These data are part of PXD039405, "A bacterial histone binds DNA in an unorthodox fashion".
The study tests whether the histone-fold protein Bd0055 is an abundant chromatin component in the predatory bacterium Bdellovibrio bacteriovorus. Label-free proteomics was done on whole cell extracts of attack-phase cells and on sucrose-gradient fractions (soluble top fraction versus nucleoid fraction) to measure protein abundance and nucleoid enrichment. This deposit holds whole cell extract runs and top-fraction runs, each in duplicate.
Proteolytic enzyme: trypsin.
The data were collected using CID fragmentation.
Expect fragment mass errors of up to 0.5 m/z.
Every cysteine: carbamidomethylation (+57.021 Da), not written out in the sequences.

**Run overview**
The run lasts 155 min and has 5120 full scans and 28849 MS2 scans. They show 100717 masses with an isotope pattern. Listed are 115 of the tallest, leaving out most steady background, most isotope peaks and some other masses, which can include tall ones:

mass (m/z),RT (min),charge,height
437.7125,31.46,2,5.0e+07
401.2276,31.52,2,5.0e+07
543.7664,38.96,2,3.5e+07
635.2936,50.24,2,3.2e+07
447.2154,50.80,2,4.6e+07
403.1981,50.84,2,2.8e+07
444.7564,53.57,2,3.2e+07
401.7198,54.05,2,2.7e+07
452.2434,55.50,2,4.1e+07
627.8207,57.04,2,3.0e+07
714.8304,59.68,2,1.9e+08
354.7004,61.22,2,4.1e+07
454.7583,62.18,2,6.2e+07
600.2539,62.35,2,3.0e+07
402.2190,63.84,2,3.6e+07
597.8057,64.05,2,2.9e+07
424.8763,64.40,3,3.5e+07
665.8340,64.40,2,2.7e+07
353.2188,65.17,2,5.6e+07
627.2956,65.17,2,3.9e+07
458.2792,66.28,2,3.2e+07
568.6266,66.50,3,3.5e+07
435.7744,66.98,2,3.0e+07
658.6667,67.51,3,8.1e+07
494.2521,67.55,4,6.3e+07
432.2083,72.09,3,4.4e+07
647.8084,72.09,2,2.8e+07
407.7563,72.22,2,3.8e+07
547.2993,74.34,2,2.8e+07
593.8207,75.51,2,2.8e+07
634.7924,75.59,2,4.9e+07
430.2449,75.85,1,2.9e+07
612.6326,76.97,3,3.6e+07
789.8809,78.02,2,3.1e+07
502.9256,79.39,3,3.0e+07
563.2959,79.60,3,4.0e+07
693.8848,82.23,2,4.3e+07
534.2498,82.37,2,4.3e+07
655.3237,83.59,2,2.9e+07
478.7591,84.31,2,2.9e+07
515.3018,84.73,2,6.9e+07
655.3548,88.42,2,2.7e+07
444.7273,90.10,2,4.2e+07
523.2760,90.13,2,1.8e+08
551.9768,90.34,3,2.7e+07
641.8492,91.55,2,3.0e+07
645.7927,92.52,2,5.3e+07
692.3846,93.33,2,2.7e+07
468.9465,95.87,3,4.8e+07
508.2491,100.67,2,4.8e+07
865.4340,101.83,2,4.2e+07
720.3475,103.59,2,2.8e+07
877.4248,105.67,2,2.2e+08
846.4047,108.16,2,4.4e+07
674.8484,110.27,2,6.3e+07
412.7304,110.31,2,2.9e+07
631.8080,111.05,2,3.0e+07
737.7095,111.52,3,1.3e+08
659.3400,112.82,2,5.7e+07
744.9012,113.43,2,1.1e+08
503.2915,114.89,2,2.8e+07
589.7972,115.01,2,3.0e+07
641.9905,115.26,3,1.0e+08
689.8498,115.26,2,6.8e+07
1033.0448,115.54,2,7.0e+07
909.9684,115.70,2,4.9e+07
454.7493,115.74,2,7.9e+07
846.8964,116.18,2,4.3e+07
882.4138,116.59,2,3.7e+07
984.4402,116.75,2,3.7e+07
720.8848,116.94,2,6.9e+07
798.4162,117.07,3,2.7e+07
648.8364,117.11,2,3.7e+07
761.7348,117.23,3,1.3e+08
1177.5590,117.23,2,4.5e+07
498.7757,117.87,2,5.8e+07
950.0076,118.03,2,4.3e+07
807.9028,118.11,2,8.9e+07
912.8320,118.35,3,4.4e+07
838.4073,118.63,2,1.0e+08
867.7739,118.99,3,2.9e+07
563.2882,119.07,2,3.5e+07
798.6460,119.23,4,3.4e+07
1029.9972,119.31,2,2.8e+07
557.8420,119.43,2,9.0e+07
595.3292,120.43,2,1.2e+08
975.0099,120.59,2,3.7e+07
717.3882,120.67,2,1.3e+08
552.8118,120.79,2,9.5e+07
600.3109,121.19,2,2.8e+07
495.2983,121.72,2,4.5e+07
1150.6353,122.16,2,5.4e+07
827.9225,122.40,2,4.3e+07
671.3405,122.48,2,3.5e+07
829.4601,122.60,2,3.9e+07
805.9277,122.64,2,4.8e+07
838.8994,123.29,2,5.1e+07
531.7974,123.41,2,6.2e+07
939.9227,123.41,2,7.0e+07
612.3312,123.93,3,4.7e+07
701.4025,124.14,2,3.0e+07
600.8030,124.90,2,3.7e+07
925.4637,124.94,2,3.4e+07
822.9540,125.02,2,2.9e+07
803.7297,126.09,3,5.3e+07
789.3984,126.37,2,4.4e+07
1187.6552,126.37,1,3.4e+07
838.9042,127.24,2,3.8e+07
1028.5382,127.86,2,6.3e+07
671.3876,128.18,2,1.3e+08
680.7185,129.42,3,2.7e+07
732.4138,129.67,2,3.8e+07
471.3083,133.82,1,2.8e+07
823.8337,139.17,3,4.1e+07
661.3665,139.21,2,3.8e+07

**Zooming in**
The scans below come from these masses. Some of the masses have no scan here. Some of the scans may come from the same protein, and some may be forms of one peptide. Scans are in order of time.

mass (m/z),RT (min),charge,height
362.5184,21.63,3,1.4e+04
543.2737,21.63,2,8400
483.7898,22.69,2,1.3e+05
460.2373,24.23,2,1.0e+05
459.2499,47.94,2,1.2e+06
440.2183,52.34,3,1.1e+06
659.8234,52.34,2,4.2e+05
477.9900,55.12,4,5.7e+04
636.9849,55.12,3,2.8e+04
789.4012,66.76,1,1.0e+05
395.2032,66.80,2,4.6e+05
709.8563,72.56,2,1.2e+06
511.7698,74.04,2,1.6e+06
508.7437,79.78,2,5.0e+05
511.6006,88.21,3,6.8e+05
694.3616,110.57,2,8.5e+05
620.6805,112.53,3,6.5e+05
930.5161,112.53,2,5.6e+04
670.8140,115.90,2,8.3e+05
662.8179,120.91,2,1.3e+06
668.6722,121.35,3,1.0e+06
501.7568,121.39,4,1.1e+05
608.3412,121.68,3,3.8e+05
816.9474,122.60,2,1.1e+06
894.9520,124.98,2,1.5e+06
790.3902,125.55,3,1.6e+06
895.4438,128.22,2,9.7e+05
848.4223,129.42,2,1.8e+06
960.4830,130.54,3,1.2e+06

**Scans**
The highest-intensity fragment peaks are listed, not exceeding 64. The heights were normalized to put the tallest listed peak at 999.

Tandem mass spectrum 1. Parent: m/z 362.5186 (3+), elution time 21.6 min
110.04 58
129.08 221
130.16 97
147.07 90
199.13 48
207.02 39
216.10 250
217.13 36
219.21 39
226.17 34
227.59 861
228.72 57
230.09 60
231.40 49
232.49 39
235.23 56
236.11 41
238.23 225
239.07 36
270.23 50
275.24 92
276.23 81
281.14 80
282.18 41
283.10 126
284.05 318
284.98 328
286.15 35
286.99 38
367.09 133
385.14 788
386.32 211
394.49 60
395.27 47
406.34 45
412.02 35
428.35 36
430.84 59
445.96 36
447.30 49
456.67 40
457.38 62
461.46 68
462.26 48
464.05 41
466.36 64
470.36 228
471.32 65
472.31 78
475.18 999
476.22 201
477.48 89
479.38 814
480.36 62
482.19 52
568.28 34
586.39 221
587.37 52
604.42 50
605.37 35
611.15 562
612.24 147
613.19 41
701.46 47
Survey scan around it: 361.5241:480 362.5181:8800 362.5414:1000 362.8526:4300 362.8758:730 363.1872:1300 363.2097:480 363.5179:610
Peak annotations:
m/z 147.07: y(1)+ +K
m/z 275.24: y(2)+ +K
m/z 238.23: y(4)++ +IS
m/z 604.42: y(5)+ +E
m/z 701.46: y(6)+ +P
m/z 385.14: b(3)+ +HCS
m/z 482.19: b(4)+ +P
m/z 611.15: b(5)+ +E
m/z 470.36: b(8)++ +ISK
m/z 129.08: y(1)-H2O+
m/z 367.09: b(3)-H2O+
m/z 475.18: y(8)++ or y(4)+
m/z 386.32: b(3)+ iso1
m/z 612.24: b(5)+ iso1
Peptide call: HCSPEISKK
Match probability: 99%
Other possibilities: none
From: Methionine--tRNA ligase (metG, Q6MMA3)

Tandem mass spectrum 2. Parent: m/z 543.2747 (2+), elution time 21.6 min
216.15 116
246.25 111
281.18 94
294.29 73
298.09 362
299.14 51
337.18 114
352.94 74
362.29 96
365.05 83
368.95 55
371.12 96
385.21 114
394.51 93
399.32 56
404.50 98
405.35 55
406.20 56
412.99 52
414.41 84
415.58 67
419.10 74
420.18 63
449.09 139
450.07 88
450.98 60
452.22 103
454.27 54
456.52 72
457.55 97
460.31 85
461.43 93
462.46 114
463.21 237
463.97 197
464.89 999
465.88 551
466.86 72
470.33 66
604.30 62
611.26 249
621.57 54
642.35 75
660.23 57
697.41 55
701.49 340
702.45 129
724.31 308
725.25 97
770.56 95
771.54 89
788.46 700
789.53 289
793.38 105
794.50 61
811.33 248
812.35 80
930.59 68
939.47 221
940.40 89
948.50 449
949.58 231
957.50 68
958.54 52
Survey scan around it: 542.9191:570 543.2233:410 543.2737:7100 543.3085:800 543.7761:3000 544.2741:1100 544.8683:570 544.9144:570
The same neutral mass as scan 1, at another charge and at about the same time. Shared peaks include scan 1's b(3)+, b(5)+, y(5)+ and y(6)+.
Peak annotations:
m/z 362.29: y(3)+ +SKK
m/z 604.30: y(5)+ +EI
m/z 701.49: y(6)+ +P
m/z 788.46: y(7)+ +S
m/z 948.50: y(8)+ +C
m/z 298.09: b(2)+ +HC
m/z 385.21: b(3)+ +S
m/z 611.26: b(5)+ +PE
m/z 724.31: b(6)+ +I
m/z 811.33: b(7)+ +S
m/z 939.47: b(8)+ +K
m/z 930.59: y(8)-H2O+
m/z 793.38: b(7)-H2O+
m/z 454.27: a(4)+
m/z 702.45: y(6)+ iso1
m/z 725.25: b(6)+ iso1
m/z 789.53: y(7)+ iso1
m/z 794.50: b(7)-H2O+ iso1
m/z 812.35: b(7)+ iso1
m/z 940.40: b(8)+ iso1
m/z 949.58: y(8)+ iso1
Peptide call: HCSPEISKK
Match probability: 99%
Other possibilities: none
From: Methionine--tRNA ligase (metG, Q6MMA3)

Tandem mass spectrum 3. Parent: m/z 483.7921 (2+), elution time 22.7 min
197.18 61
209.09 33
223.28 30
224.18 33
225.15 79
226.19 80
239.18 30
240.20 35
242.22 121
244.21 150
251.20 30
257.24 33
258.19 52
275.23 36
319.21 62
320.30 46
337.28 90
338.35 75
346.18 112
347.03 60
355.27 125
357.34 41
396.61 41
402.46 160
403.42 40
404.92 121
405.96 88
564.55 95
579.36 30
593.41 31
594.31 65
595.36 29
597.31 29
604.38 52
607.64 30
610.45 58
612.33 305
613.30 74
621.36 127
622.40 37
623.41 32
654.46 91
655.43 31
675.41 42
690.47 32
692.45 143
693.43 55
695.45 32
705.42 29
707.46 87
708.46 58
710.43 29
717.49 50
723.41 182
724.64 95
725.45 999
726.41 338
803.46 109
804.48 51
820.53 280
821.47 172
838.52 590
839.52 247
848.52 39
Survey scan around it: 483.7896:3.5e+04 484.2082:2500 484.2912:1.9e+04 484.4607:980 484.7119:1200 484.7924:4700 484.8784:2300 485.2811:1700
Peak annotations:
m/z 275.23: y(2)+ +QK
m/z 346.18: y(3)+ +A
m/z 612.33: y(5)+ +EH
m/z 725.45: y(6)+ +I
m/z 838.52: y(7)+ +L
m/z 242.22: b(2)+ +KL
m/z 355.27: b(3)+ +I
m/z 621.36: b(5)+ +EH
m/z 692.45: b(6)+ +A
m/z 820.53: b(7)+ +Q
m/z 257.24: y(2)-H2O+
m/z 258.19: y(2)-NH3+
m/z 594.31: y(5)-H2O+
m/z 707.46: y(6)-H2O+
m/z 224.18: b(2)-H2O+
m/z 225.15: b(2)-NH3+
m/z 337.28: b(3)-H2O+
m/z 604.38: b(5)-NH3+
m/z 675.41: b(6)-NH3+
m/z 803.46: b(7)-NH3+
m/z 593.41: a(5)+
m/z 613.30: y(5)+ iso1
m/z 622.40: b(5)+ iso1
m/z 693.43: b(6)+ iso1
m/z 726.41: y(6)+ iso1
m/z 804.48: b(7)-NH3+ iso1
m/z 839.52: y(7)+ iso1
Peptide call: KLIEHAQK
Match probability: 99%
Other possibilities: none
From: Methionine--tRNA ligase (metG, Q6MMA3)

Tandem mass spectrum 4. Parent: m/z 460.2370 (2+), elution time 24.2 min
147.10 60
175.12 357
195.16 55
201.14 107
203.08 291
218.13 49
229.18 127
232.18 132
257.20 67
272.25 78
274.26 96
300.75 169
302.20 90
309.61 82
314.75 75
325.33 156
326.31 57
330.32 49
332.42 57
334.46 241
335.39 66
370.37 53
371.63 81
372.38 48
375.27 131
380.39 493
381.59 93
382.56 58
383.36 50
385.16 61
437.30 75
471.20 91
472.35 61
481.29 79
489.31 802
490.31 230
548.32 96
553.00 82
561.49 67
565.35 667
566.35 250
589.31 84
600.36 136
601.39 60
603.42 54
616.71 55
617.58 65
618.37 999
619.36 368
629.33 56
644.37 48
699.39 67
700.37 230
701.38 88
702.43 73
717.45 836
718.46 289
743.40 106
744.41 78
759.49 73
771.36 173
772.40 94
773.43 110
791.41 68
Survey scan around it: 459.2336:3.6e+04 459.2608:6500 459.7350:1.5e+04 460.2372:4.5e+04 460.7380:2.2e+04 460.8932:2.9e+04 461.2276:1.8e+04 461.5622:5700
Peak annotations:
m/z 147.10: y(1)+ +K
m/z 489.31: y(4)+ +EGR
m/z 618.37: y(5)+ +E
m/z 309.61: y(5)++
m/z 717.45: y(6)+ +V
m/z 203.08: b(2)+ +AM
m/z 302.20: b(3)+ +V
m/z 773.43: b(7)+
m/z 600.36: y(5)-H2O+
m/z 699.39: y(6)-H2O+
m/z 700.37: y(6)-NH3+
m/z 175.12: a(2)+
m/z 274.26: a(3)+
m/z 589.31: a(6)+
m/z 490.31: y(4)+ iso1
m/z 619.36: y(5)+ iso1
m/z 701.38: y(6)-NH3+ iso1
m/z 718.46: y(6)+ iso1
Peptide call: AMVEEGRK
Match probability: 95%
Other possibilities: none
From: Methionine--tRNA ligase (metG, Q6MMA3)

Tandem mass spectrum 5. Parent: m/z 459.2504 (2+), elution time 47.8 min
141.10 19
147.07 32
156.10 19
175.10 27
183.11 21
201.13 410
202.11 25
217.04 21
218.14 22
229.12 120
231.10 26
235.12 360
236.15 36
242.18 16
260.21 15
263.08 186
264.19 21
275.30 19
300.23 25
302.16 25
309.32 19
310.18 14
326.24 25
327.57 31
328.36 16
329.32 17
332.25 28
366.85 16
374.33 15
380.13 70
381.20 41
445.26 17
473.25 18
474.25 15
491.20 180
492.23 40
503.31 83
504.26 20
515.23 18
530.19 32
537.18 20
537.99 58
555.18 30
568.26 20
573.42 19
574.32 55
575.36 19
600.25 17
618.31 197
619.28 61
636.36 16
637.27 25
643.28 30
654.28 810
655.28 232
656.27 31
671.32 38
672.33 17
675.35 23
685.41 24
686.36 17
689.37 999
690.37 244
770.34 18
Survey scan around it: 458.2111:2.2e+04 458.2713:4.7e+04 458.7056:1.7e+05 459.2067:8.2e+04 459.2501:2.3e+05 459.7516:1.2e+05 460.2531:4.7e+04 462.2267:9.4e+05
Peak annotations:
m/z 147.07: y(1)+ +K
m/z 503.31: y(4)+ +DIK
m/z 618.31: y(5)+ +D
m/z 689.37: y(6)+ +A
m/z 229.12: b(2)+ +DI
m/z 300.23: b(3)+ +A
m/z 530.19: b(5)+ +DD
m/z 643.28: b(6)+ +I
m/z 671.32: y(6)-H2O+
m/z 201.13: a(2)+
m/z 504.26: y(4)+ iso1
m/z 619.28: y(5)+ iso1
m/z 690.37: y(6)+ iso1
Peptide call: DIADDIKK
Match probability: 99%
Other possibilities: none
From: Glutathione peroxidase (bsaA, Q6MQE8)

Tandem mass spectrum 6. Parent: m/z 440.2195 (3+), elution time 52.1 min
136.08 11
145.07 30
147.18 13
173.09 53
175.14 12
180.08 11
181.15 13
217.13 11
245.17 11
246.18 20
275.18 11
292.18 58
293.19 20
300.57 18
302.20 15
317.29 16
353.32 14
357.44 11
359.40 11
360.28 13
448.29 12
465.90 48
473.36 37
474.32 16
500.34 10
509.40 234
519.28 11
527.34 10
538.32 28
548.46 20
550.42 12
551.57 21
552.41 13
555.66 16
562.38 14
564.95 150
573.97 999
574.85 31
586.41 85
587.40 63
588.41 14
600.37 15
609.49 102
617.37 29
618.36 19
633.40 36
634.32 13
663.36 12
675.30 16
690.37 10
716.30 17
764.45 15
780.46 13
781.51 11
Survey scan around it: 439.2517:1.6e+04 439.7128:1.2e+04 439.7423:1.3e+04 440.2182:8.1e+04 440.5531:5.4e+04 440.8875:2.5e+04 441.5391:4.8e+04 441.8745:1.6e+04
Peak annotations:
m/z 246.18: y(2)+ +AR
m/z 538.32: y(4)+ +YE
m/z 465.90: y(8)++
m/z 509.40: y(9)++ +S
m/z 573.97: y(10)++ +E
m/z 609.49: y(11)++ +A
m/z 173.09: b(2)+ +TA
m/z 564.95: y(10)-H2O++
m/z 145.07: a(2)+
Peptide call: TAESIAAHYEAR
Match probability: 99%
Other possibilities: none
From: Methionine--tRNA ligase (metG, Q6MMA3)

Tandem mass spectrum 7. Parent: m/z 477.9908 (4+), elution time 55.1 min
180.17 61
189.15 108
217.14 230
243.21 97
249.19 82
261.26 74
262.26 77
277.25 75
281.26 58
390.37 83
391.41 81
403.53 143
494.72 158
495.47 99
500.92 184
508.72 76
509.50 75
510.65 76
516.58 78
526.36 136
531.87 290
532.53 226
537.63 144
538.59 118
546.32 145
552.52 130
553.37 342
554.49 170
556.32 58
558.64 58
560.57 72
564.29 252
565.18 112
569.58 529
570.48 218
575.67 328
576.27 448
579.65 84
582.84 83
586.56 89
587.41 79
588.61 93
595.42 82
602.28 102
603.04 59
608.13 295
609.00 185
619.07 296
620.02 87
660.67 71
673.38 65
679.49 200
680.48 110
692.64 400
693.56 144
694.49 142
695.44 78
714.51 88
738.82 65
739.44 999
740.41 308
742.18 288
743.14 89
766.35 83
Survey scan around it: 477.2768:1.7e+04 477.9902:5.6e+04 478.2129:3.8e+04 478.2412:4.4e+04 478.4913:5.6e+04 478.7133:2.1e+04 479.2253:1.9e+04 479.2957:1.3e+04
Peak annotations:
m/z 546.32: y(5)+
m/z 500.92: y(9)++
m/z 569.58: y(10)++ +H
m/z 619.07: y(11)++ +V
m/z 692.64: y(12)++ +F
m/z 742.18: y(13)++ +V
m/z 575.67: y(15)+++ +NQ
m/z 673.38: b(6)+
m/z 552.52: b(10)++
m/z 281.26: b(3)-H2O+
m/z 526.36: b(5)+ or b(14)+++
Peptide call: SPNQVFVHGHLM(ox)VNGEK
Match probability: 99%
Other possibilities: none
From: Methionine--tRNA ligase (metG, Q6MMA3)

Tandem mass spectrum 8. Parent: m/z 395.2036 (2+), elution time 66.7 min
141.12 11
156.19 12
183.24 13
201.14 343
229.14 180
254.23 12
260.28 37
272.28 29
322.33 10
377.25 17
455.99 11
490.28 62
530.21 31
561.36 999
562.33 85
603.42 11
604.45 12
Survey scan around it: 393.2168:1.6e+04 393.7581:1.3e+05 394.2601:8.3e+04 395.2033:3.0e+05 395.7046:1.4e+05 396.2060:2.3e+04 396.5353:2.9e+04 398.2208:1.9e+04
Relative to scan 5, the neutral mass is about 128.09 Da lighter. The peaks in common include scan 5's b(2)+ and b(5)+. Shifted by that mass: that scan's y(5)+ to 490.28 (y(4)+ here), y(6)+ to 561.36 (y(5)+ here).
Peak annotations:
m/z 260.28: y(2)+ +IK
m/z 490.28: y(4)+ +DD
m/z 561.36: y(5)+ +A
m/z 229.14: b(2)+ +DI
m/z 530.21: b(5)+ +ADD
m/z 201.14: a(2)+
m/z 562.33: y(5)+ iso1
Peptide call: DIADDIK
Match probability: 95%
Other possibilities: none
From: Glutathione peroxidase (bsaA, Q6MQE8)

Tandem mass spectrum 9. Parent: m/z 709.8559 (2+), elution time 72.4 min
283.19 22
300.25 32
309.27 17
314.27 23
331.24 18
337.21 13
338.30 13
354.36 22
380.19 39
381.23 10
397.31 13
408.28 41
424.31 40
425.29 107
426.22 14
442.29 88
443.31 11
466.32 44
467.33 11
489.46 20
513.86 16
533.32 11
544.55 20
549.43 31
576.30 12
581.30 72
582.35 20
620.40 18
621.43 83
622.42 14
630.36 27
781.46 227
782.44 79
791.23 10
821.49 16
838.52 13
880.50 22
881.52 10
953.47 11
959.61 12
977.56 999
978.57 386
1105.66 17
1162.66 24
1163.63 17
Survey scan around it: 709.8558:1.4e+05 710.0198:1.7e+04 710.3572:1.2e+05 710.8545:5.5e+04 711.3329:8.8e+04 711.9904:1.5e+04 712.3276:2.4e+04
Peak annotations:
m/z 466.32: y(3)+ +QYR
m/z 581.30: y(4)+ +D
m/z 781.46: y(6)+ +SL
m/z 880.50: y(7)+ +V
m/z 977.56: y(8)+ +P
m/z 489.46: y(8)++
m/z 1162.66: y(10)+ +GQ
m/z 314.27: b(4)+
m/z 442.29: b(5)+ +Q
m/z 838.52: b(9)+
m/z 424.31: b(5)-H2O+
m/z 425.29: b(5)-NH3+
m/z 621.43: b(7)-NH3+
m/z 426.22: b(5)-NH3+ iso1
m/z 443.31: b(5)+ iso1
m/z 467.33: y(3)+ iso1
m/z 582.35: y(4)+ iso1
m/z 622.42: b(7)-NH3+ iso1
m/z 782.44: y(6)+ iso1
m/z 881.52: y(7)+ iso1
m/z 978.57: y(8)+ iso1
m/z 1163.63: y(10)+ iso1
Peptide call: AANGQPVSLDQYR
Match probability: 99%
Other possibilities: none
From: Glutathione peroxidase (bsaA, Q6MQE8)

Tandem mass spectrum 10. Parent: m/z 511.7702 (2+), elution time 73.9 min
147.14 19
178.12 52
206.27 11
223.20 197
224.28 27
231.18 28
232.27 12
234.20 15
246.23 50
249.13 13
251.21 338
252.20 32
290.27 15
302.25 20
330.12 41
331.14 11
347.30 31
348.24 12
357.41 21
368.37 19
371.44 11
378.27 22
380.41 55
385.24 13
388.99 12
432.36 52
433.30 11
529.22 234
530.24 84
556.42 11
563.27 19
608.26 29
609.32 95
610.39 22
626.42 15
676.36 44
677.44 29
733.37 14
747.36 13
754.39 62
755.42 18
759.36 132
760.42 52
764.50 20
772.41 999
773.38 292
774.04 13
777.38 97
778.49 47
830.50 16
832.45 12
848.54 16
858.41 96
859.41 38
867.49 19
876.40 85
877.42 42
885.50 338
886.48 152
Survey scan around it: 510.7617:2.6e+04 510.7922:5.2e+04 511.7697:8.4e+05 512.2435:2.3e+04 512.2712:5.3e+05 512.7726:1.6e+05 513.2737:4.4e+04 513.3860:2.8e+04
Peak annotations:
m/z 147.14: y(1)+ +K
m/z 246.23: y(2)+ +V
m/z 347.30: y(3)+ +T
m/z 609.32: y(5)+ +DF
m/z 772.41: y(6)+ +Y
m/z 885.50: y(7)+ +L
m/z 251.21: b(2)+ +HL
m/z 529.22: b(4)+ +YD
m/z 676.36: b(5)+ +F
m/z 777.38: b(6)+ +T
m/z 876.40: b(7)+ +V
m/z 754.39: y(6)-H2O+
m/z 759.36: b(6)-H2O+
m/z 858.41: b(7)-H2O+
m/z 223.20: a(2)+
m/z 530.24: b(4)+ iso1
m/z 610.39: y(5)+ iso1
m/z 760.42: b(6)-H2O+ iso1
m/z 773.38: y(6)+ iso1
m/z 778.49: b(6)+ iso1
m/z 859.41: b(7)-H2O+ iso1
m/z 877.42: b(7)+ iso1
m/z 886.48: y(7)+ iso1
Peptide call: HLYDFTVK
Match probability: 99%
Other possibilities: none
From: Glutathione peroxidase (bsaA, Q6MQE8)

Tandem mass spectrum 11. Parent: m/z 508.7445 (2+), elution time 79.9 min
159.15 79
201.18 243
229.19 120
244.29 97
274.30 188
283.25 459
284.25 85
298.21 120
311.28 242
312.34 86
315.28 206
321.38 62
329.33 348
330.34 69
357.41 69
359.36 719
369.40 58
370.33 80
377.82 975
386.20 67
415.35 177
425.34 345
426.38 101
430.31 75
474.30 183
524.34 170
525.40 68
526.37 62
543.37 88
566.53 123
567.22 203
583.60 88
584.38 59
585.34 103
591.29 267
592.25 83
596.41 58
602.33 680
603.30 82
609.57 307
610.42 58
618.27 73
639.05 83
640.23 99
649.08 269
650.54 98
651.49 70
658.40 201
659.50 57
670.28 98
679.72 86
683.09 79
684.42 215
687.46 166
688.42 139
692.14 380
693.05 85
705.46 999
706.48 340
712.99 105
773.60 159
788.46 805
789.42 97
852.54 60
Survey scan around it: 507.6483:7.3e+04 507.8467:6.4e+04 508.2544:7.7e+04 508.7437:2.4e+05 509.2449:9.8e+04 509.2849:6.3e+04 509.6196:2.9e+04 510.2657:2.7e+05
Peak annotations:
m/z 359.36: y(3)+ +PSR
m/z 474.30: y(4)+ +D
m/z 602.33: y(5)+ +Q
m/z 788.46: y(6)+ +W
m/z 229.19: b(2)+ +DI
m/z 415.35: b(3)+ +W
m/z 543.37: b(4)+ +Q
m/z 658.40: b(5)+ +D
m/z 585.34: y(5)-NH3+
m/z 201.18: a(2)+
m/z 159.15: imm W
m/z 603.30: y(5)+ iso1
m/z 659.50: b(5)+ iso1
m/z 789.42: y(6)+ iso1
Peptide call: DIWQDPSR
Match probability: 99%
Other possibilities: none
From: Methionine--tRNA ligase (metG, Q6MMA3)

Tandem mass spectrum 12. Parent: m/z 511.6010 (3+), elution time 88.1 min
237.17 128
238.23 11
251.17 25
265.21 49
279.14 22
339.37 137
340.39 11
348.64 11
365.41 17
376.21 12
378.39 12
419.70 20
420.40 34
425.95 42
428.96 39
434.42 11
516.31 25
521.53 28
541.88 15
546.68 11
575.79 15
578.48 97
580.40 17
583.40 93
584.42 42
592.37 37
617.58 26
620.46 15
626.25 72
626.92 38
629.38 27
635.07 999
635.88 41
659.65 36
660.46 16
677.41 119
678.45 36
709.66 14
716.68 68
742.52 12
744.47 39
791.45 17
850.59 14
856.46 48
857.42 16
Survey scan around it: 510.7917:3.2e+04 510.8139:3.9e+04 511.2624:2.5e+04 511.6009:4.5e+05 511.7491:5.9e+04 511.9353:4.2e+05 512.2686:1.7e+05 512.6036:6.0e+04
Peak annotations:
m/z 677.41: y(5)+
m/z 339.37: y(5)++
m/z 521.53: y(8)++ +HLN
m/z 578.48: y(9)++ +N
m/z 635.07: y(10)++ +L
m/z 716.68: y(11)++ +Y
m/z 265.21: b(2)+ +TY
m/z 629.38: b(5)+ +LNH
m/z 856.46: b(7)+ +LN
m/z 428.96: b(7)++
m/z 237.17: a(2)+
m/z 678.45: y(5)+ iso1
m/z 857.42: b(7)+ iso1
Peptide call: TYLNHLNPEYLR
Match probability: 99%
Other possibilities: none
From: Methionine--tRNA ligase (metG, Q6MMA3)

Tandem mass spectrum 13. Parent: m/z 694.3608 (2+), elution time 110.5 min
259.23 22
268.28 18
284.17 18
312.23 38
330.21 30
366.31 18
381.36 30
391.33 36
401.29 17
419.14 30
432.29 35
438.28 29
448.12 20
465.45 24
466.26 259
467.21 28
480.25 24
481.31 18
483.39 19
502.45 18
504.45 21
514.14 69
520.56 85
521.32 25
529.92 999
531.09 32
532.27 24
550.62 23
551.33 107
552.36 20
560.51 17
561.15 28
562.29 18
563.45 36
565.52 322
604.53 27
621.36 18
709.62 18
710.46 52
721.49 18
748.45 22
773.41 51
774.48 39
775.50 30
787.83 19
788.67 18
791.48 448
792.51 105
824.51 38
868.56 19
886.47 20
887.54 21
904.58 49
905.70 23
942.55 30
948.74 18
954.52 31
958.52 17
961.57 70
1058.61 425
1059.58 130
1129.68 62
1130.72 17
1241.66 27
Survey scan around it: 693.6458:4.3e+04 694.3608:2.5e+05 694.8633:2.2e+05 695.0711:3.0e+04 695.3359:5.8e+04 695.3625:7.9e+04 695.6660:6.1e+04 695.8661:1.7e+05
Peak annotations:
m/z 391.33: y(3)+ +MIK
m/z 621.36: y(5)+ +TE
m/z 791.48: y(7)+ +LG
m/z 904.58: y(8)+ +L
m/z 961.57: y(9)+ +G
m/z 1058.61: y(10)+ +P
m/z 529.92: y(10)++
m/z 1129.68: y(11)+ +A
m/z 565.52: y(11)++
m/z 259.23: b(2)+ +EE
m/z 330.21: b(3)+ +A
m/z 710.46: b(7)+
m/z 773.41: y(7)-H2O+
m/z 887.54: y(8)-NH3+
m/z 312.23: b(3)-H2O+
m/z 466.26: b(5)-H2O+
m/z 520.56: y(4)+ or y(10)-H2O++
m/z 792.51: y(7)+ iso1
m/z 905.70: y(8)+ iso1
m/z 1059.58: y(10)+ iso1
m/z 1130.72: y(11)+ iso1
Peptide call: EEAPGLLGTEMIK
Match probability: 99%
Other possibilities: none
From: Glutathione peroxidase (bsaA, Q6MQE8)

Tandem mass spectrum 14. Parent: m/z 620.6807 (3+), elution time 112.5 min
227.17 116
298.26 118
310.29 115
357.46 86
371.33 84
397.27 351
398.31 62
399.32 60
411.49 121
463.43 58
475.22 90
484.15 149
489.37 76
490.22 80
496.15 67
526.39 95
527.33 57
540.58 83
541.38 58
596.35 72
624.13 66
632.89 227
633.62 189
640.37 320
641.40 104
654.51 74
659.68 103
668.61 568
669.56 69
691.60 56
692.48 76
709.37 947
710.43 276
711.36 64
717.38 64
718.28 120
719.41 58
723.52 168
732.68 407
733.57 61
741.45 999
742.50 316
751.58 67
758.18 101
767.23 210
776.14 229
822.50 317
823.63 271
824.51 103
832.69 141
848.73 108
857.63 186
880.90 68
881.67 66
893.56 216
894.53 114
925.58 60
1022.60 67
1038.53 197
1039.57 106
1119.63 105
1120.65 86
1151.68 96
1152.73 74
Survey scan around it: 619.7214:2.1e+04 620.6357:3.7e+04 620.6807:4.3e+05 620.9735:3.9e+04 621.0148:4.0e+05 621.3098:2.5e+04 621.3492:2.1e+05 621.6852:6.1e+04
Peak annotations:
m/z 310.29: y(2)+ +YK
m/z 397.27: y(3)+ +S
m/z 596.35: y(5)+ +AQ
m/z 709.37: y(6)+ +I
m/z 822.50: y(7)+ +L
m/z 893.56: y(8)+ +A
m/z 1022.60: y(9)+ +E
m/z 1119.63: y(10)+ +P
m/z 527.33: b(5)+
m/z 640.37: b(6)+ +I
m/z 741.45: b(7)+ +T
m/z 371.33: b(7)++
m/z 484.15: b(9)++ +PE
m/z 1038.53: b(10)+ +A
m/z 1151.68: b(11)+ +L
m/z 632.89: b(12)++ +I
m/z 668.61: b(13)++ +A
m/z 732.68: b(14)++ +Q
m/z 776.14: b(15)++ +S
m/z 857.63: b(16)++ +Y
m/z 692.48: y(6)-NH3+
m/z 848.73: b(16)-H2O++
m/z 723.52: b(14)-H2O++ or b(7)-H2O+
m/z 398.31: y(3)+ iso1
m/z 641.40: b(6)+ iso1
m/z 710.43: y(6)+ iso1
m/z 742.50: b(7)+ iso1
m/z 894.53: y(8)+ iso1
m/z 1039.57: b(10)+ iso1
m/z 1120.65: y(10)+ iso1
m/z 1152.73: b(11)+ iso1
Peptide call: ARELGITPEALIAQSYK
Match probability: 99%
Other possibilities: none
From: Methionine--tRNA ligase (metG, Q6MMA3)

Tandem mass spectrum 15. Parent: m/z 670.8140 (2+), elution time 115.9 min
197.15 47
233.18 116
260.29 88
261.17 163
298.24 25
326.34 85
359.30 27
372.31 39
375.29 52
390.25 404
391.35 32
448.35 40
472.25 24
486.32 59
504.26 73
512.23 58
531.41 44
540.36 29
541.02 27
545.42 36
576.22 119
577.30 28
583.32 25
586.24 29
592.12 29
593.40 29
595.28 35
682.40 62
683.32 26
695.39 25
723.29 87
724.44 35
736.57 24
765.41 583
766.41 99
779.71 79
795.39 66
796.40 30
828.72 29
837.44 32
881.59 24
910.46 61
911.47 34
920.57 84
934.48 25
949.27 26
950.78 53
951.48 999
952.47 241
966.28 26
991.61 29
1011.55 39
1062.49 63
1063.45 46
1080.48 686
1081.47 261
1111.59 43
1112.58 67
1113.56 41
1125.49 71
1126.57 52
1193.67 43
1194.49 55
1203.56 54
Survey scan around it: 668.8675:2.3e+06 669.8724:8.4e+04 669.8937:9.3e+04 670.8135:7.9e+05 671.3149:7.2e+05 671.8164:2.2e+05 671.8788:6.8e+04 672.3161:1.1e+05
Peak annotations:
m/z 260.29: y(2)+ +LK
m/z 375.29: y(3)+ +D
m/z 504.26: y(4)+ +E
m/z 765.41: y(6)+ +FN
m/z 951.48: y(7)+ +W
m/z 1080.48: y(8)+ +E
m/z 1193.67: y(9)+ +L
m/z 261.17: b(2)+ +M(ox)L
m/z 390.25: b(3)+ +E
m/z 576.22: b(4)+ +W
m/z 723.29: b(5)+ +F
m/z 837.44: b(6)+ +N
m/z 1081.47: b(8)+ +ED
m/z 1194.49: b(9)+ +L
m/z 486.32: y(4)-H2O+
m/z 934.48: y(7)-NH3+
m/z 1062.49: y(8)-H2O+
m/z 372.31: b(3)-H2O+
m/z 233.18: a(2)+
m/z 695.39: a(5)+
m/z 391.35: b(3)+ iso1
m/z 577.30: b(4)+ iso1
m/z 724.44: b(5)+ iso1
m/z 766.41: y(6)+ iso1
m/z 952.47: y(7)+ iso1
Peptide call: M(ox)LEWFNEDLK
Match probability: 99%
Other possibilities: none
From: Methionine--tRNA ligase (metG, Q6MMA3)

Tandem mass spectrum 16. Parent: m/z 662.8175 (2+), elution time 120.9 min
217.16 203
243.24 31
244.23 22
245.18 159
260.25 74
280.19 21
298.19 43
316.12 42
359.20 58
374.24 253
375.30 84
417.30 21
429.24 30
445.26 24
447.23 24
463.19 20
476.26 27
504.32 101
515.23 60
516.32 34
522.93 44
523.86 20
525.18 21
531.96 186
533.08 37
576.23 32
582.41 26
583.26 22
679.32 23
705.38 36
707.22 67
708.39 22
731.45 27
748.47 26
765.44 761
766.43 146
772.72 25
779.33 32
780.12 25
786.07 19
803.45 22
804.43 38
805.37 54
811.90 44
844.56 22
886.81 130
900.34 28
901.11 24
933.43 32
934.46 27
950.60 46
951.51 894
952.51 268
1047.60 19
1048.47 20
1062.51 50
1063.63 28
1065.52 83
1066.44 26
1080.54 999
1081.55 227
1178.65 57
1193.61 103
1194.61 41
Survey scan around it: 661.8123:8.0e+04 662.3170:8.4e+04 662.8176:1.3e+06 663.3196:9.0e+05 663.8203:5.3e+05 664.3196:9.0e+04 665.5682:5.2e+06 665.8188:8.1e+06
Compared with scan 15, this peptide measures about 15.99 Da lighter. Shared peaks include scan 15's y(2)+, y(3)+, y(4)+, y(6)+, y(7)+, y(8)+ and y(9)+. Shifted by that mass: scan 15's b(2)+ to 245.18, b(3)+ to 374.24, b(8)+ to 1065.52, b(9)+ to 1178.65.
Peak annotations:
m/z 260.25: y(2)+ +LK
m/z 375.30: y(3)+ +D
m/z 504.32: y(4)+ +E
m/z 765.44: y(6)+ +FN
m/z 951.51: y(7)+ +W
m/z 476.26: y(7)++
m/z 1080.54: y(8)+ +E
m/z 1193.61: y(9)+ +L
m/z 245.18: b(2)+ +ML
m/z 374.24: b(3)+ +E
m/z 950.60: b(7)+
m/z 1065.52: b(8)+ +D
m/z 1178.65: b(9)+ +L
m/z 243.24: y(2)-NH3+
m/z 748.47: y(6)-NH3+
m/z 1062.51: y(8)-H2O+
m/z 531.96: y(8)-H2O++
m/z 803.45: b(6)-H2O+
m/z 804.43: b(6)-NH3+
m/z 1047.60: b(8)-H2O+
m/z 1048.47: b(8)-NH3+
m/z 217.16: a(2)+
m/z 766.43: y(6)+ iso1
m/z 952.51: y(7)+ iso1
m/z 1063.63: y(8)-H2O+ iso1
m/z 1066.44: b(8)+ iso1
m/z 1081.55: y(8)+ iso1
m/z 1194.61: y(9)+ iso1
Peptide call: MLEWFNEDLK
Match probability: 99%
Other possibilities: none
From: Methionine--tRNA ligase (metG, Q6MMA3)

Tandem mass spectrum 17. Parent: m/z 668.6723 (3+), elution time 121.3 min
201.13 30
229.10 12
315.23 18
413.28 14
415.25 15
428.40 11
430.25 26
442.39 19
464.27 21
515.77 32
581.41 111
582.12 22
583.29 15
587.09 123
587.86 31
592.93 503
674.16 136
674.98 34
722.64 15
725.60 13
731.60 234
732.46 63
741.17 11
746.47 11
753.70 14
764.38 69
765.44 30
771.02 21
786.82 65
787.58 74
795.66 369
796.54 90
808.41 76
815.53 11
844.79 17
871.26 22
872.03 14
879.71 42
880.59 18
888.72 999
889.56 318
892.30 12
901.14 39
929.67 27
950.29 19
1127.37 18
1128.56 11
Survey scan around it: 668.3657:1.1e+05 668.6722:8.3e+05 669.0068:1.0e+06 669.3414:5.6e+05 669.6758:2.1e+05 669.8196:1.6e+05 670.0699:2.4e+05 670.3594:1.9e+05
Peak annotations:
m/z 464.27: y(4)+
m/z 764.38: y(6)+ +YH
m/z 581.41: y(9)++ +REI
m/z 674.16: y(11)++ +PS
m/z 731.60: y(12)++ +D
m/z 795.66: y(13)++ +Q
m/z 888.72: y(14)++ +W
m/z 592.93: y(14)+++
m/z 771.02: b(12)++
m/z 901.14: b(14)++ +FI
m/z 929.67: b(15)++ +G
m/z 201.13: a(2)+
m/z 587.09: y(14)-NH3+++ or y(14)-H2O+++
m/z 765.44: y(6)+ iso1
Peptide call: DIWQDPSREIYHFIGK
Match probability: 99%
Other possibilities: none
From: Methionine--tRNA ligase (metG, Q6MMA3)

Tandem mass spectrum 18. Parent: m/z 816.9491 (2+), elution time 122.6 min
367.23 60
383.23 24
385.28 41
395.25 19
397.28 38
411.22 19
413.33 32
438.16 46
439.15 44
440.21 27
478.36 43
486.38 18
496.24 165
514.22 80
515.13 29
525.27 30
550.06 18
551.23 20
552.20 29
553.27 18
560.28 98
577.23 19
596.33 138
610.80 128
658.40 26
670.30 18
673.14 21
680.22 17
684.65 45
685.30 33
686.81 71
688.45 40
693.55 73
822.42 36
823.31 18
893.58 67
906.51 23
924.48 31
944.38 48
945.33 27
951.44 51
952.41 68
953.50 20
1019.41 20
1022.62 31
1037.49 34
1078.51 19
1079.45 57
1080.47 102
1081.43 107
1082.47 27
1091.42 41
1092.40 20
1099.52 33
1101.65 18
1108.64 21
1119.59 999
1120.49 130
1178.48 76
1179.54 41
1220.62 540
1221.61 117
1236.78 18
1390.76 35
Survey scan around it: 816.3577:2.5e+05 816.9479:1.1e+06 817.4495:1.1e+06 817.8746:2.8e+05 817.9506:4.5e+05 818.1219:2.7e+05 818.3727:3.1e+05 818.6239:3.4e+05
Compared with scan 14, this peptide measures about 227.14 Da lighter. Recurring here: that scan's y(3)+, y(5)+, y(7)+, y(8)+, y(9)+ and y(10)+. Moved by the same mass: scan 14's b(6)+ to 413.33 (b(4)+ here), b(7)+ to 514.22 (b(5)+ here), b(11)+ to 924.48 (b(9)+ here).
Peak annotations:
m/z 397.28: y(3)+ +SYK
m/z 525.27: y(4)+ +Q
m/z 596.33: y(5)+ +A
m/z 822.42: y(7)+ +LI
m/z 893.58: y(8)+ +A
m/z 1022.62: y(9)+ +E
m/z 1119.59: y(10)+ +P
m/z 560.28: y(10)++
m/z 1220.62: y(11)+ +T
m/z 610.80: y(11)++
m/z 1390.76: y(13)+ +GI
m/z 413.33: b(4)+
m/z 514.22: b(5)+ +T
m/z 924.48: b(9)+
m/z 1037.49: b(10)+ +I
m/z 1108.64: b(11)+ +A
m/z 395.25: b(4)-H2O+
m/z 496.24: b(5)-H2O+
m/z 906.51: b(9)-H2O+
m/z 385.28: a(4)+
m/z 515.13: b(5)+ iso1
m/z 823.31: y(7)+ iso1
m/z 1120.49: y(10)+ iso1
m/z 1221.61: y(11)+ iso1
Peptide call: ELGITPEALIAQSYK
Match probability: 99%
Other possibilities: none
From: Methionine--tRNA ligase (metG, Q6MMA3)

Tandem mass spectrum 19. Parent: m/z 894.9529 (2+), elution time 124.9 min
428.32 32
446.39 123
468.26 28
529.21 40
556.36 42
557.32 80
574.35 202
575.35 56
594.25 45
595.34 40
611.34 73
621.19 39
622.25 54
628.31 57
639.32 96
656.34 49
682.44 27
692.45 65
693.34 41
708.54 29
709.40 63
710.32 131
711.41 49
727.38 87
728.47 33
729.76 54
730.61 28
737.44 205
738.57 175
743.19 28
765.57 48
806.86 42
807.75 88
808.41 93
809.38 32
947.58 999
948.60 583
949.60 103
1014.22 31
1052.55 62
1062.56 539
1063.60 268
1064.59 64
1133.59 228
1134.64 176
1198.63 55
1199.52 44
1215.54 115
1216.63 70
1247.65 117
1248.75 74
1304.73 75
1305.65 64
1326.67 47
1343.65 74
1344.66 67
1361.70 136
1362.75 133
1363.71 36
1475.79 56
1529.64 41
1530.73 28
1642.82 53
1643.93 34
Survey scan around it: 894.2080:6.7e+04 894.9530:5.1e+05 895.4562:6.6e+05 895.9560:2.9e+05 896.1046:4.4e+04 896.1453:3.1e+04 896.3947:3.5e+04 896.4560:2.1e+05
Peak annotations:
m/z 446.39: y(3)+ +WLK
m/z 574.35: y(4)+ +Q
m/z 737.44: y(5)+ +Y
m/z 947.58: y(7)+ +PL
m/z 1062.56: y(8)+ +D
m/z 1133.59: y(9)+ +A
m/z 1247.65: y(10)+ +N
m/z 1304.73: y(11)+ +G
m/z 1361.70: y(12)+ +G
m/z 1475.79: y(13)+ +N
m/z 656.34: b(7)+
m/z 727.38: b(8)+ +A
m/z 1052.55: b(11)+ +DPL
m/z 1215.54: b(12)+ +Y
m/z 1529.64: b(14)+ +QW
m/z 1642.82: b(15)+ +L
m/z 556.36: y(4)-H2O+
m/z 557.32: y(4)-NH3+
m/z 468.26: b(5)-NH3+
m/z 639.32: b(7)-NH3+
m/z 709.40: b(8)-H2O+
m/z 710.32: b(8)-NH3+
m/z 1198.63: b(12)-NH3+
m/z 1326.67: b(13)-NH3+
m/z 628.31: a(7)+
m/z 575.35: y(4)+ iso1
m/z 711.41: b(8)-NH3+ iso1
m/z 728.47: b(8)+ iso1
m/z 948.60: y(7)+ iso1
m/z 1063.60: y(8)+ iso1
m/z 1134.64: y(9)+ iso1
m/z 1199.52: b(12)-NH3+ iso1
m/z 1216.63: b(12)+ iso1
m/z 1248.75: y(10)+ iso1
m/z 1305.65: y(11)+ iso1
m/z 1362.75: y(12)+ iso1
m/z 1530.73: b(14)+ iso1
m/z 1643.93: b(15)+ iso1
Peptide call: VDVNGGNADPLYQWLK
Match probability: 99%
Other possibilities: none
From: Glutathione peroxidase (bsaA, Q6MQE8)

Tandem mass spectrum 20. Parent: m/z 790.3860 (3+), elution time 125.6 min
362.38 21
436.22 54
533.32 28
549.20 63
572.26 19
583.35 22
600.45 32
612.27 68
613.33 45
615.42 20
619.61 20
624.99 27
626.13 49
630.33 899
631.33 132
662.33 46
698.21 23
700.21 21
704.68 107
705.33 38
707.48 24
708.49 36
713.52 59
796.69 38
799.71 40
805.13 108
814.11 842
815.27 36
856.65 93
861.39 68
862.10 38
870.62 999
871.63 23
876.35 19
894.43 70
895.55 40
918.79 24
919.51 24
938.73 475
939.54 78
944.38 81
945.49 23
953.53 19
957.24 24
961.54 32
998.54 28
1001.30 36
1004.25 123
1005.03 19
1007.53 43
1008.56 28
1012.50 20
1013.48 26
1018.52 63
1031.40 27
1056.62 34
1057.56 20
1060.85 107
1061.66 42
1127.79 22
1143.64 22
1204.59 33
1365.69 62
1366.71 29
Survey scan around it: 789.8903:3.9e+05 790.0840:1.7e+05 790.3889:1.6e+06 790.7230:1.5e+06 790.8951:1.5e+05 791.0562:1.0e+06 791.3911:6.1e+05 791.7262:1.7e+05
Peak annotations:
m/z 533.32: y(5)+
m/z 630.33: y(6)+ +P
m/z 961.54: y(9)+ +FAI
m/z 1018.52: y(10)+ +G
m/z 583.35: y(11)++ +F
m/z 713.52: y(13)++ +PY
m/z 1127.79: y(20)++
m/z 700.21: b(6)+
m/z 944.38: b(8)+ +DE
m/z 1204.59: b(10)+ +PY
m/z 814.11: b(14)++
m/z 870.62: b(15)++ +I
m/z 612.27: y(6)-H2O+
m/z 805.13: b(14)-H2O++
m/z 938.73: b(17)-H2O++
m/z 704.68: b(12)++ or y(13)-H2O++
m/z 631.33: y(6)+ iso1
m/z 945.49: b(8)+ iso1
Peptide call: DLDISRDEPYFGFAIPGTNNK
Match probability: 99%
Other possibilities: none
From: Methionine--tRNA ligase (metG, Q6MMA3)

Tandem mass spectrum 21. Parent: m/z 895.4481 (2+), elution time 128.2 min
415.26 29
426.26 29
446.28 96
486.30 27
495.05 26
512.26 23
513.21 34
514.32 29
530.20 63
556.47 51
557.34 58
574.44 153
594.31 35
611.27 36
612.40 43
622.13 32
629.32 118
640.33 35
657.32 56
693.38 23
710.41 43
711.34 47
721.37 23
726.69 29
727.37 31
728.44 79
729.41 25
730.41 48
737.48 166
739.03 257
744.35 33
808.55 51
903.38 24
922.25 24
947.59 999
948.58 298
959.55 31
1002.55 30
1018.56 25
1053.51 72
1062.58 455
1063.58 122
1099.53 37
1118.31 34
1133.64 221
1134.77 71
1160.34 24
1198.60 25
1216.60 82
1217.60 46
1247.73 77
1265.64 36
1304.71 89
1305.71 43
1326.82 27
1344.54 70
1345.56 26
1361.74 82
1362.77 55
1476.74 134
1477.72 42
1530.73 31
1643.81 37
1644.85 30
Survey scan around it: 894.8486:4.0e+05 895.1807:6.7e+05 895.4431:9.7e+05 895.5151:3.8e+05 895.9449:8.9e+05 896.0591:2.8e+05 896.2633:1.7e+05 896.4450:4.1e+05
Relative to scan 19, this peptide measures about 0.99 Da heavier. Recurring here: scan 19's y(4)+, y(5)+, y(7)+, y(8)+, y(9)+, y(10)+, y(11)+ and y(12)+.
Peak annotations:
m/z 446.28: y(3)+ +WLK
m/z 574.44: y(4)+ +Q
m/z 737.48: y(5)+ +Y
m/z 947.59: y(7)+ +PL
m/z 1062.58: y(8)+ +D
m/z 1133.64: y(9)+ +A
m/z 1247.73: y(10)+ +N
m/z 1304.71: y(11)+ +G
m/z 1361.74: y(12)+ +G
m/z 1476.74: y(13)+ +N(deam)
m/z 739.03: y(13)++
m/z 486.30: b(5)+
m/z 657.32: b(7)+ +GN
m/z 728.44: b(8)+ +A
m/z 1053.51: b(11)+ +DPL
m/z 1216.60: b(12)+ +Y
m/z 1530.73: b(14)+ +QW
m/z 1643.81: b(15)+ +L
m/z 556.47: y(4)-H2O+
m/z 557.34: y(4)-NH3+
m/z 640.33: b(7)-NH3+
m/z 710.41: b(8)-H2O+
m/z 711.34: b(8)-NH3+
m/z 1198.60: b(12)-H2O+
m/z 629.32: a(7)+
m/z 729.41: b(8)+ iso1
m/z 948.58: y(7)+ iso1
m/z 1063.58: y(8)+ iso1
m/z 1134.77: y(9)+ iso1
m/z 1217.60: b(12)+ iso1
m/z 1305.71: y(11)+ iso1
m/z 1362.77: y(12)+ iso1
m/z 1477.72: y(13)+ iso1
m/z 1644.85: b(15)+ iso1
Peptide call: VDVN(deam)GGNADPLYQWLK
Match probability: 95%
Other possibilities: none
From: Glutathione peroxidase (bsaA, Q6MQE8)

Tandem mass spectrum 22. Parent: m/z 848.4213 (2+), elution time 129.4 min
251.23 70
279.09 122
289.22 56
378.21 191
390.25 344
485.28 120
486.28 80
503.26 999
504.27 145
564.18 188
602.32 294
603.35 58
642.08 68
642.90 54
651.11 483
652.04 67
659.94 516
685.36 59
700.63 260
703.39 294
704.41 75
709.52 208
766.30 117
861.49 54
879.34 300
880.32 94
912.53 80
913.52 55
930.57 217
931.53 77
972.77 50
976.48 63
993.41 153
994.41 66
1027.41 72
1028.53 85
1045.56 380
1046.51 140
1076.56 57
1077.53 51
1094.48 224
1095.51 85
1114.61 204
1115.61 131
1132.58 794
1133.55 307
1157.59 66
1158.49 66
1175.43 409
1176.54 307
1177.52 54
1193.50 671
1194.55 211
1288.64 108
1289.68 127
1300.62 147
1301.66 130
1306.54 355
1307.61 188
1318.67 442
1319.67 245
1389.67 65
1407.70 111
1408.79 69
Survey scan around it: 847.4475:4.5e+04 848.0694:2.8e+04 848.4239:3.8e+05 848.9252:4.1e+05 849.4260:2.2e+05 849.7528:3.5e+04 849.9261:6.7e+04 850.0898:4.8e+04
Peak annotations:
m/z 289.22: y(2)+ +NR
m/z 390.25: y(3)+ +T
m/z 503.26: y(4)+ +L
m/z 602.32: y(5)+ +V
m/z 703.39: y(6)+ +T
m/z 930.57: y(8)+ +LN
m/z 1045.56: y(9)+ +D
m/z 1132.58: y(10)+ +S
m/z 1318.67: y(11)+ +W
m/z 659.94: y(11)++
m/z 709.52: y(12)++ +V
m/z 279.09: b(2)+ +DY
m/z 378.21: b(3)+ +V
m/z 564.18: b(4)+ +W
m/z 766.30: b(6)+ +SD
m/z 879.34: b(7)+ +L
m/z 993.41: b(8)+ +N
m/z 1094.48: b(9)+ +T
m/z 1193.50: b(10)+ +V
m/z 1306.54: b(11)+ +L
m/z 1407.70: b(12)+ +T
m/z 485.28: y(4)-H2O+
m/z 685.36: y(6)-H2O+
m/z 912.53: y(8)-H2O+
m/z 1027.41: y(9)-H2O+
m/z 1028.53: y(9)-NH3+
m/z 1114.61: y(10)-H2O+
m/z 1300.62: y(11)-H2O+
m/z 861.49: b(7)-H2O+
m/z 976.48: b(8)-NH3+
m/z 1076.56: b(9)-H2O+
m/z 1175.43: b(10)-H2O+
m/z 1288.64: b(11)-H2O+
m/z 1289.68: b(11)-NH3+
m/z 1389.67: b(12)-H2O+
m/z 251.23: a(2)+
m/z 651.11: b(5)+ or y(11)-H2O++
m/z 504.27: y(4)+ iso1
m/z 603.35: y(5)+ iso1
m/z 704.41: y(6)+ iso1
m/z 880.32: b(7)+ iso1
m/z 931.53: y(8)+ iso1
m/z 994.41: b(8)+ iso1
m/z 1046.51: y(9)+ iso1
m/z 1095.51: b(9)+ iso1
m/z 1115.61: y(10)-H2O+ iso1
m/z 1133.55: y(10)+ iso1
m/z 1176.54: b(10)-H2O+ iso1
m/z 1194.55: b(10)+ iso1
m/z 1307.61: b(11)+ iso1
m/z 1319.67: y(11)+ iso1
m/z 1408.79: b(12)+ iso1
Peptide call: DYVWSDLNTVLTNR
Match probability: 99%
Other possibilities: none
From: Methionine--tRNA ligase (metG, Q6MMA3)

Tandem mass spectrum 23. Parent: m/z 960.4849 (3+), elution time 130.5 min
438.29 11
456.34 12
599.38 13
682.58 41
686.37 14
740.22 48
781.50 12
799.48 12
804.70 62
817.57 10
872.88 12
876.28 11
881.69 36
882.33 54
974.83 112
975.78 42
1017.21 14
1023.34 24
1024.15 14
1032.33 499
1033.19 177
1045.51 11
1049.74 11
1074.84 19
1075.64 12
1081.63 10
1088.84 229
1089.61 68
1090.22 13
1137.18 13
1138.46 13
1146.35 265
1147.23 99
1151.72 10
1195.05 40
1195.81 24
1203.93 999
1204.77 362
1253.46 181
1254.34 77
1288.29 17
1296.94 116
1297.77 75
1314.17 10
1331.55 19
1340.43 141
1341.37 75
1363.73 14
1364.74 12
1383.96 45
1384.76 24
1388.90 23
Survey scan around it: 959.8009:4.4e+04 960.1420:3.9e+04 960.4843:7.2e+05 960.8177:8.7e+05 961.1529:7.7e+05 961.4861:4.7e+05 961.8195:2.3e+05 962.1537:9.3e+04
Peak annotations:
m/z 740.22: y(13)++
m/z 804.70: y(14)++ +E
m/z 974.83: y(17)++ +LNL
m/z 1032.33: y(18)++ +D
m/z 1088.84: y(19)++ +I
m/z 1146.35: y(20)++ +D
m/z 1203.93: y(21)++ +D
m/z 1253.46: y(22)++ +V
m/z 1296.94: y(23)++ +S
m/z 1340.43: y(24)++ +S
m/z 1383.96: y(25)++ +S
Peptide call: LSSSVDDIDLNLEDFTNRVNSELVGK
Match probability: 99%
Other possibilities: none
From: Methionine--tRNA ligase (metG, Q6MMA3)

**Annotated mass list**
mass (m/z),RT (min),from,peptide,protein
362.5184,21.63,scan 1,HCSPEISKK,metG
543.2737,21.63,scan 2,HCSPEISKK,metG
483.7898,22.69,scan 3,KLIEHAQK,metG
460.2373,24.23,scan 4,AMVEEGRK,metG
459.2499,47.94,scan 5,DIADDIKK,bsaA
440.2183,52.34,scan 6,TAESIAAHYEAR,metG
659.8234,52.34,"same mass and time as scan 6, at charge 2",TAESIAAHYEAR,metG
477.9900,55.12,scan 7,SPNQVFVHGHLM(ox)VNGEK,metG
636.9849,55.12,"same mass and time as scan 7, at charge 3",SPNQVFVHGHLM(ox)VNGEK,metG
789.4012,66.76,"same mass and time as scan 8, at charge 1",DIADDIK,bsaA
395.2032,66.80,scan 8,DIADDIK,bsaA
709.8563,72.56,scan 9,AANGQPVSLDQYR,bsaA
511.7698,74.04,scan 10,HLYDFTVK,bsaA
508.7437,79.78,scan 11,DIWQDPSR,metG
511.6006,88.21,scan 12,TYLNHLNPEYLR,metG
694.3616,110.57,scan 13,EEAPGLLGTEMIK,bsaA
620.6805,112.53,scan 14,ARELGITPEALIAQSYK,metG
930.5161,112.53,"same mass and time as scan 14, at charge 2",ARELGITPEALIAQSYK,metG
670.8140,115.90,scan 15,M(ox)LEWFNEDLK,metG
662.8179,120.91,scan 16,MLEWFNEDLK,metG
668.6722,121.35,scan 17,DIWQDPSREIYHFIGK,metG
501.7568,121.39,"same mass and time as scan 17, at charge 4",DIWQDPSREIYHFIGK,metG
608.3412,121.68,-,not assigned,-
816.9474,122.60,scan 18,ELGITPEALIAQSYK,metG
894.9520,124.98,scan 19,VDVNGGNADPLYQWLK,bsaA
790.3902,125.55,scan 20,DLDISRDEPYFGFAIPGTNNK,metG
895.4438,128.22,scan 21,VDVN(deam)GGNADPLYQWLK,bsaA
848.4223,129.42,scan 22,DYVWSDLNTVLTNR,metG
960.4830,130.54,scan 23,LSSSVDDIDLNLEDFTNRVNSELVGK,metG

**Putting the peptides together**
- Scans 1, 2, 3, 4, 6, 7, 11, 12, 14, 15, 16, 17, 18, 20, 22 and 23: 14 peptides of Methionine--tRNA ligase (metG, Q6MMA3). These scans cover residues 62-78, 208-247, 277-292, 313-329, 342-353, 360-385, 414-433, 506-519 and 538-545 of its 687 residues.
- Scans 5, 8, 9, 10, 13, 19 and 21: 6 peptides of Glutathione peroxidase (bsaA, Q6MQE8). These scans cover residues 29-49, 122-150 and 176-183 of its 186 residues.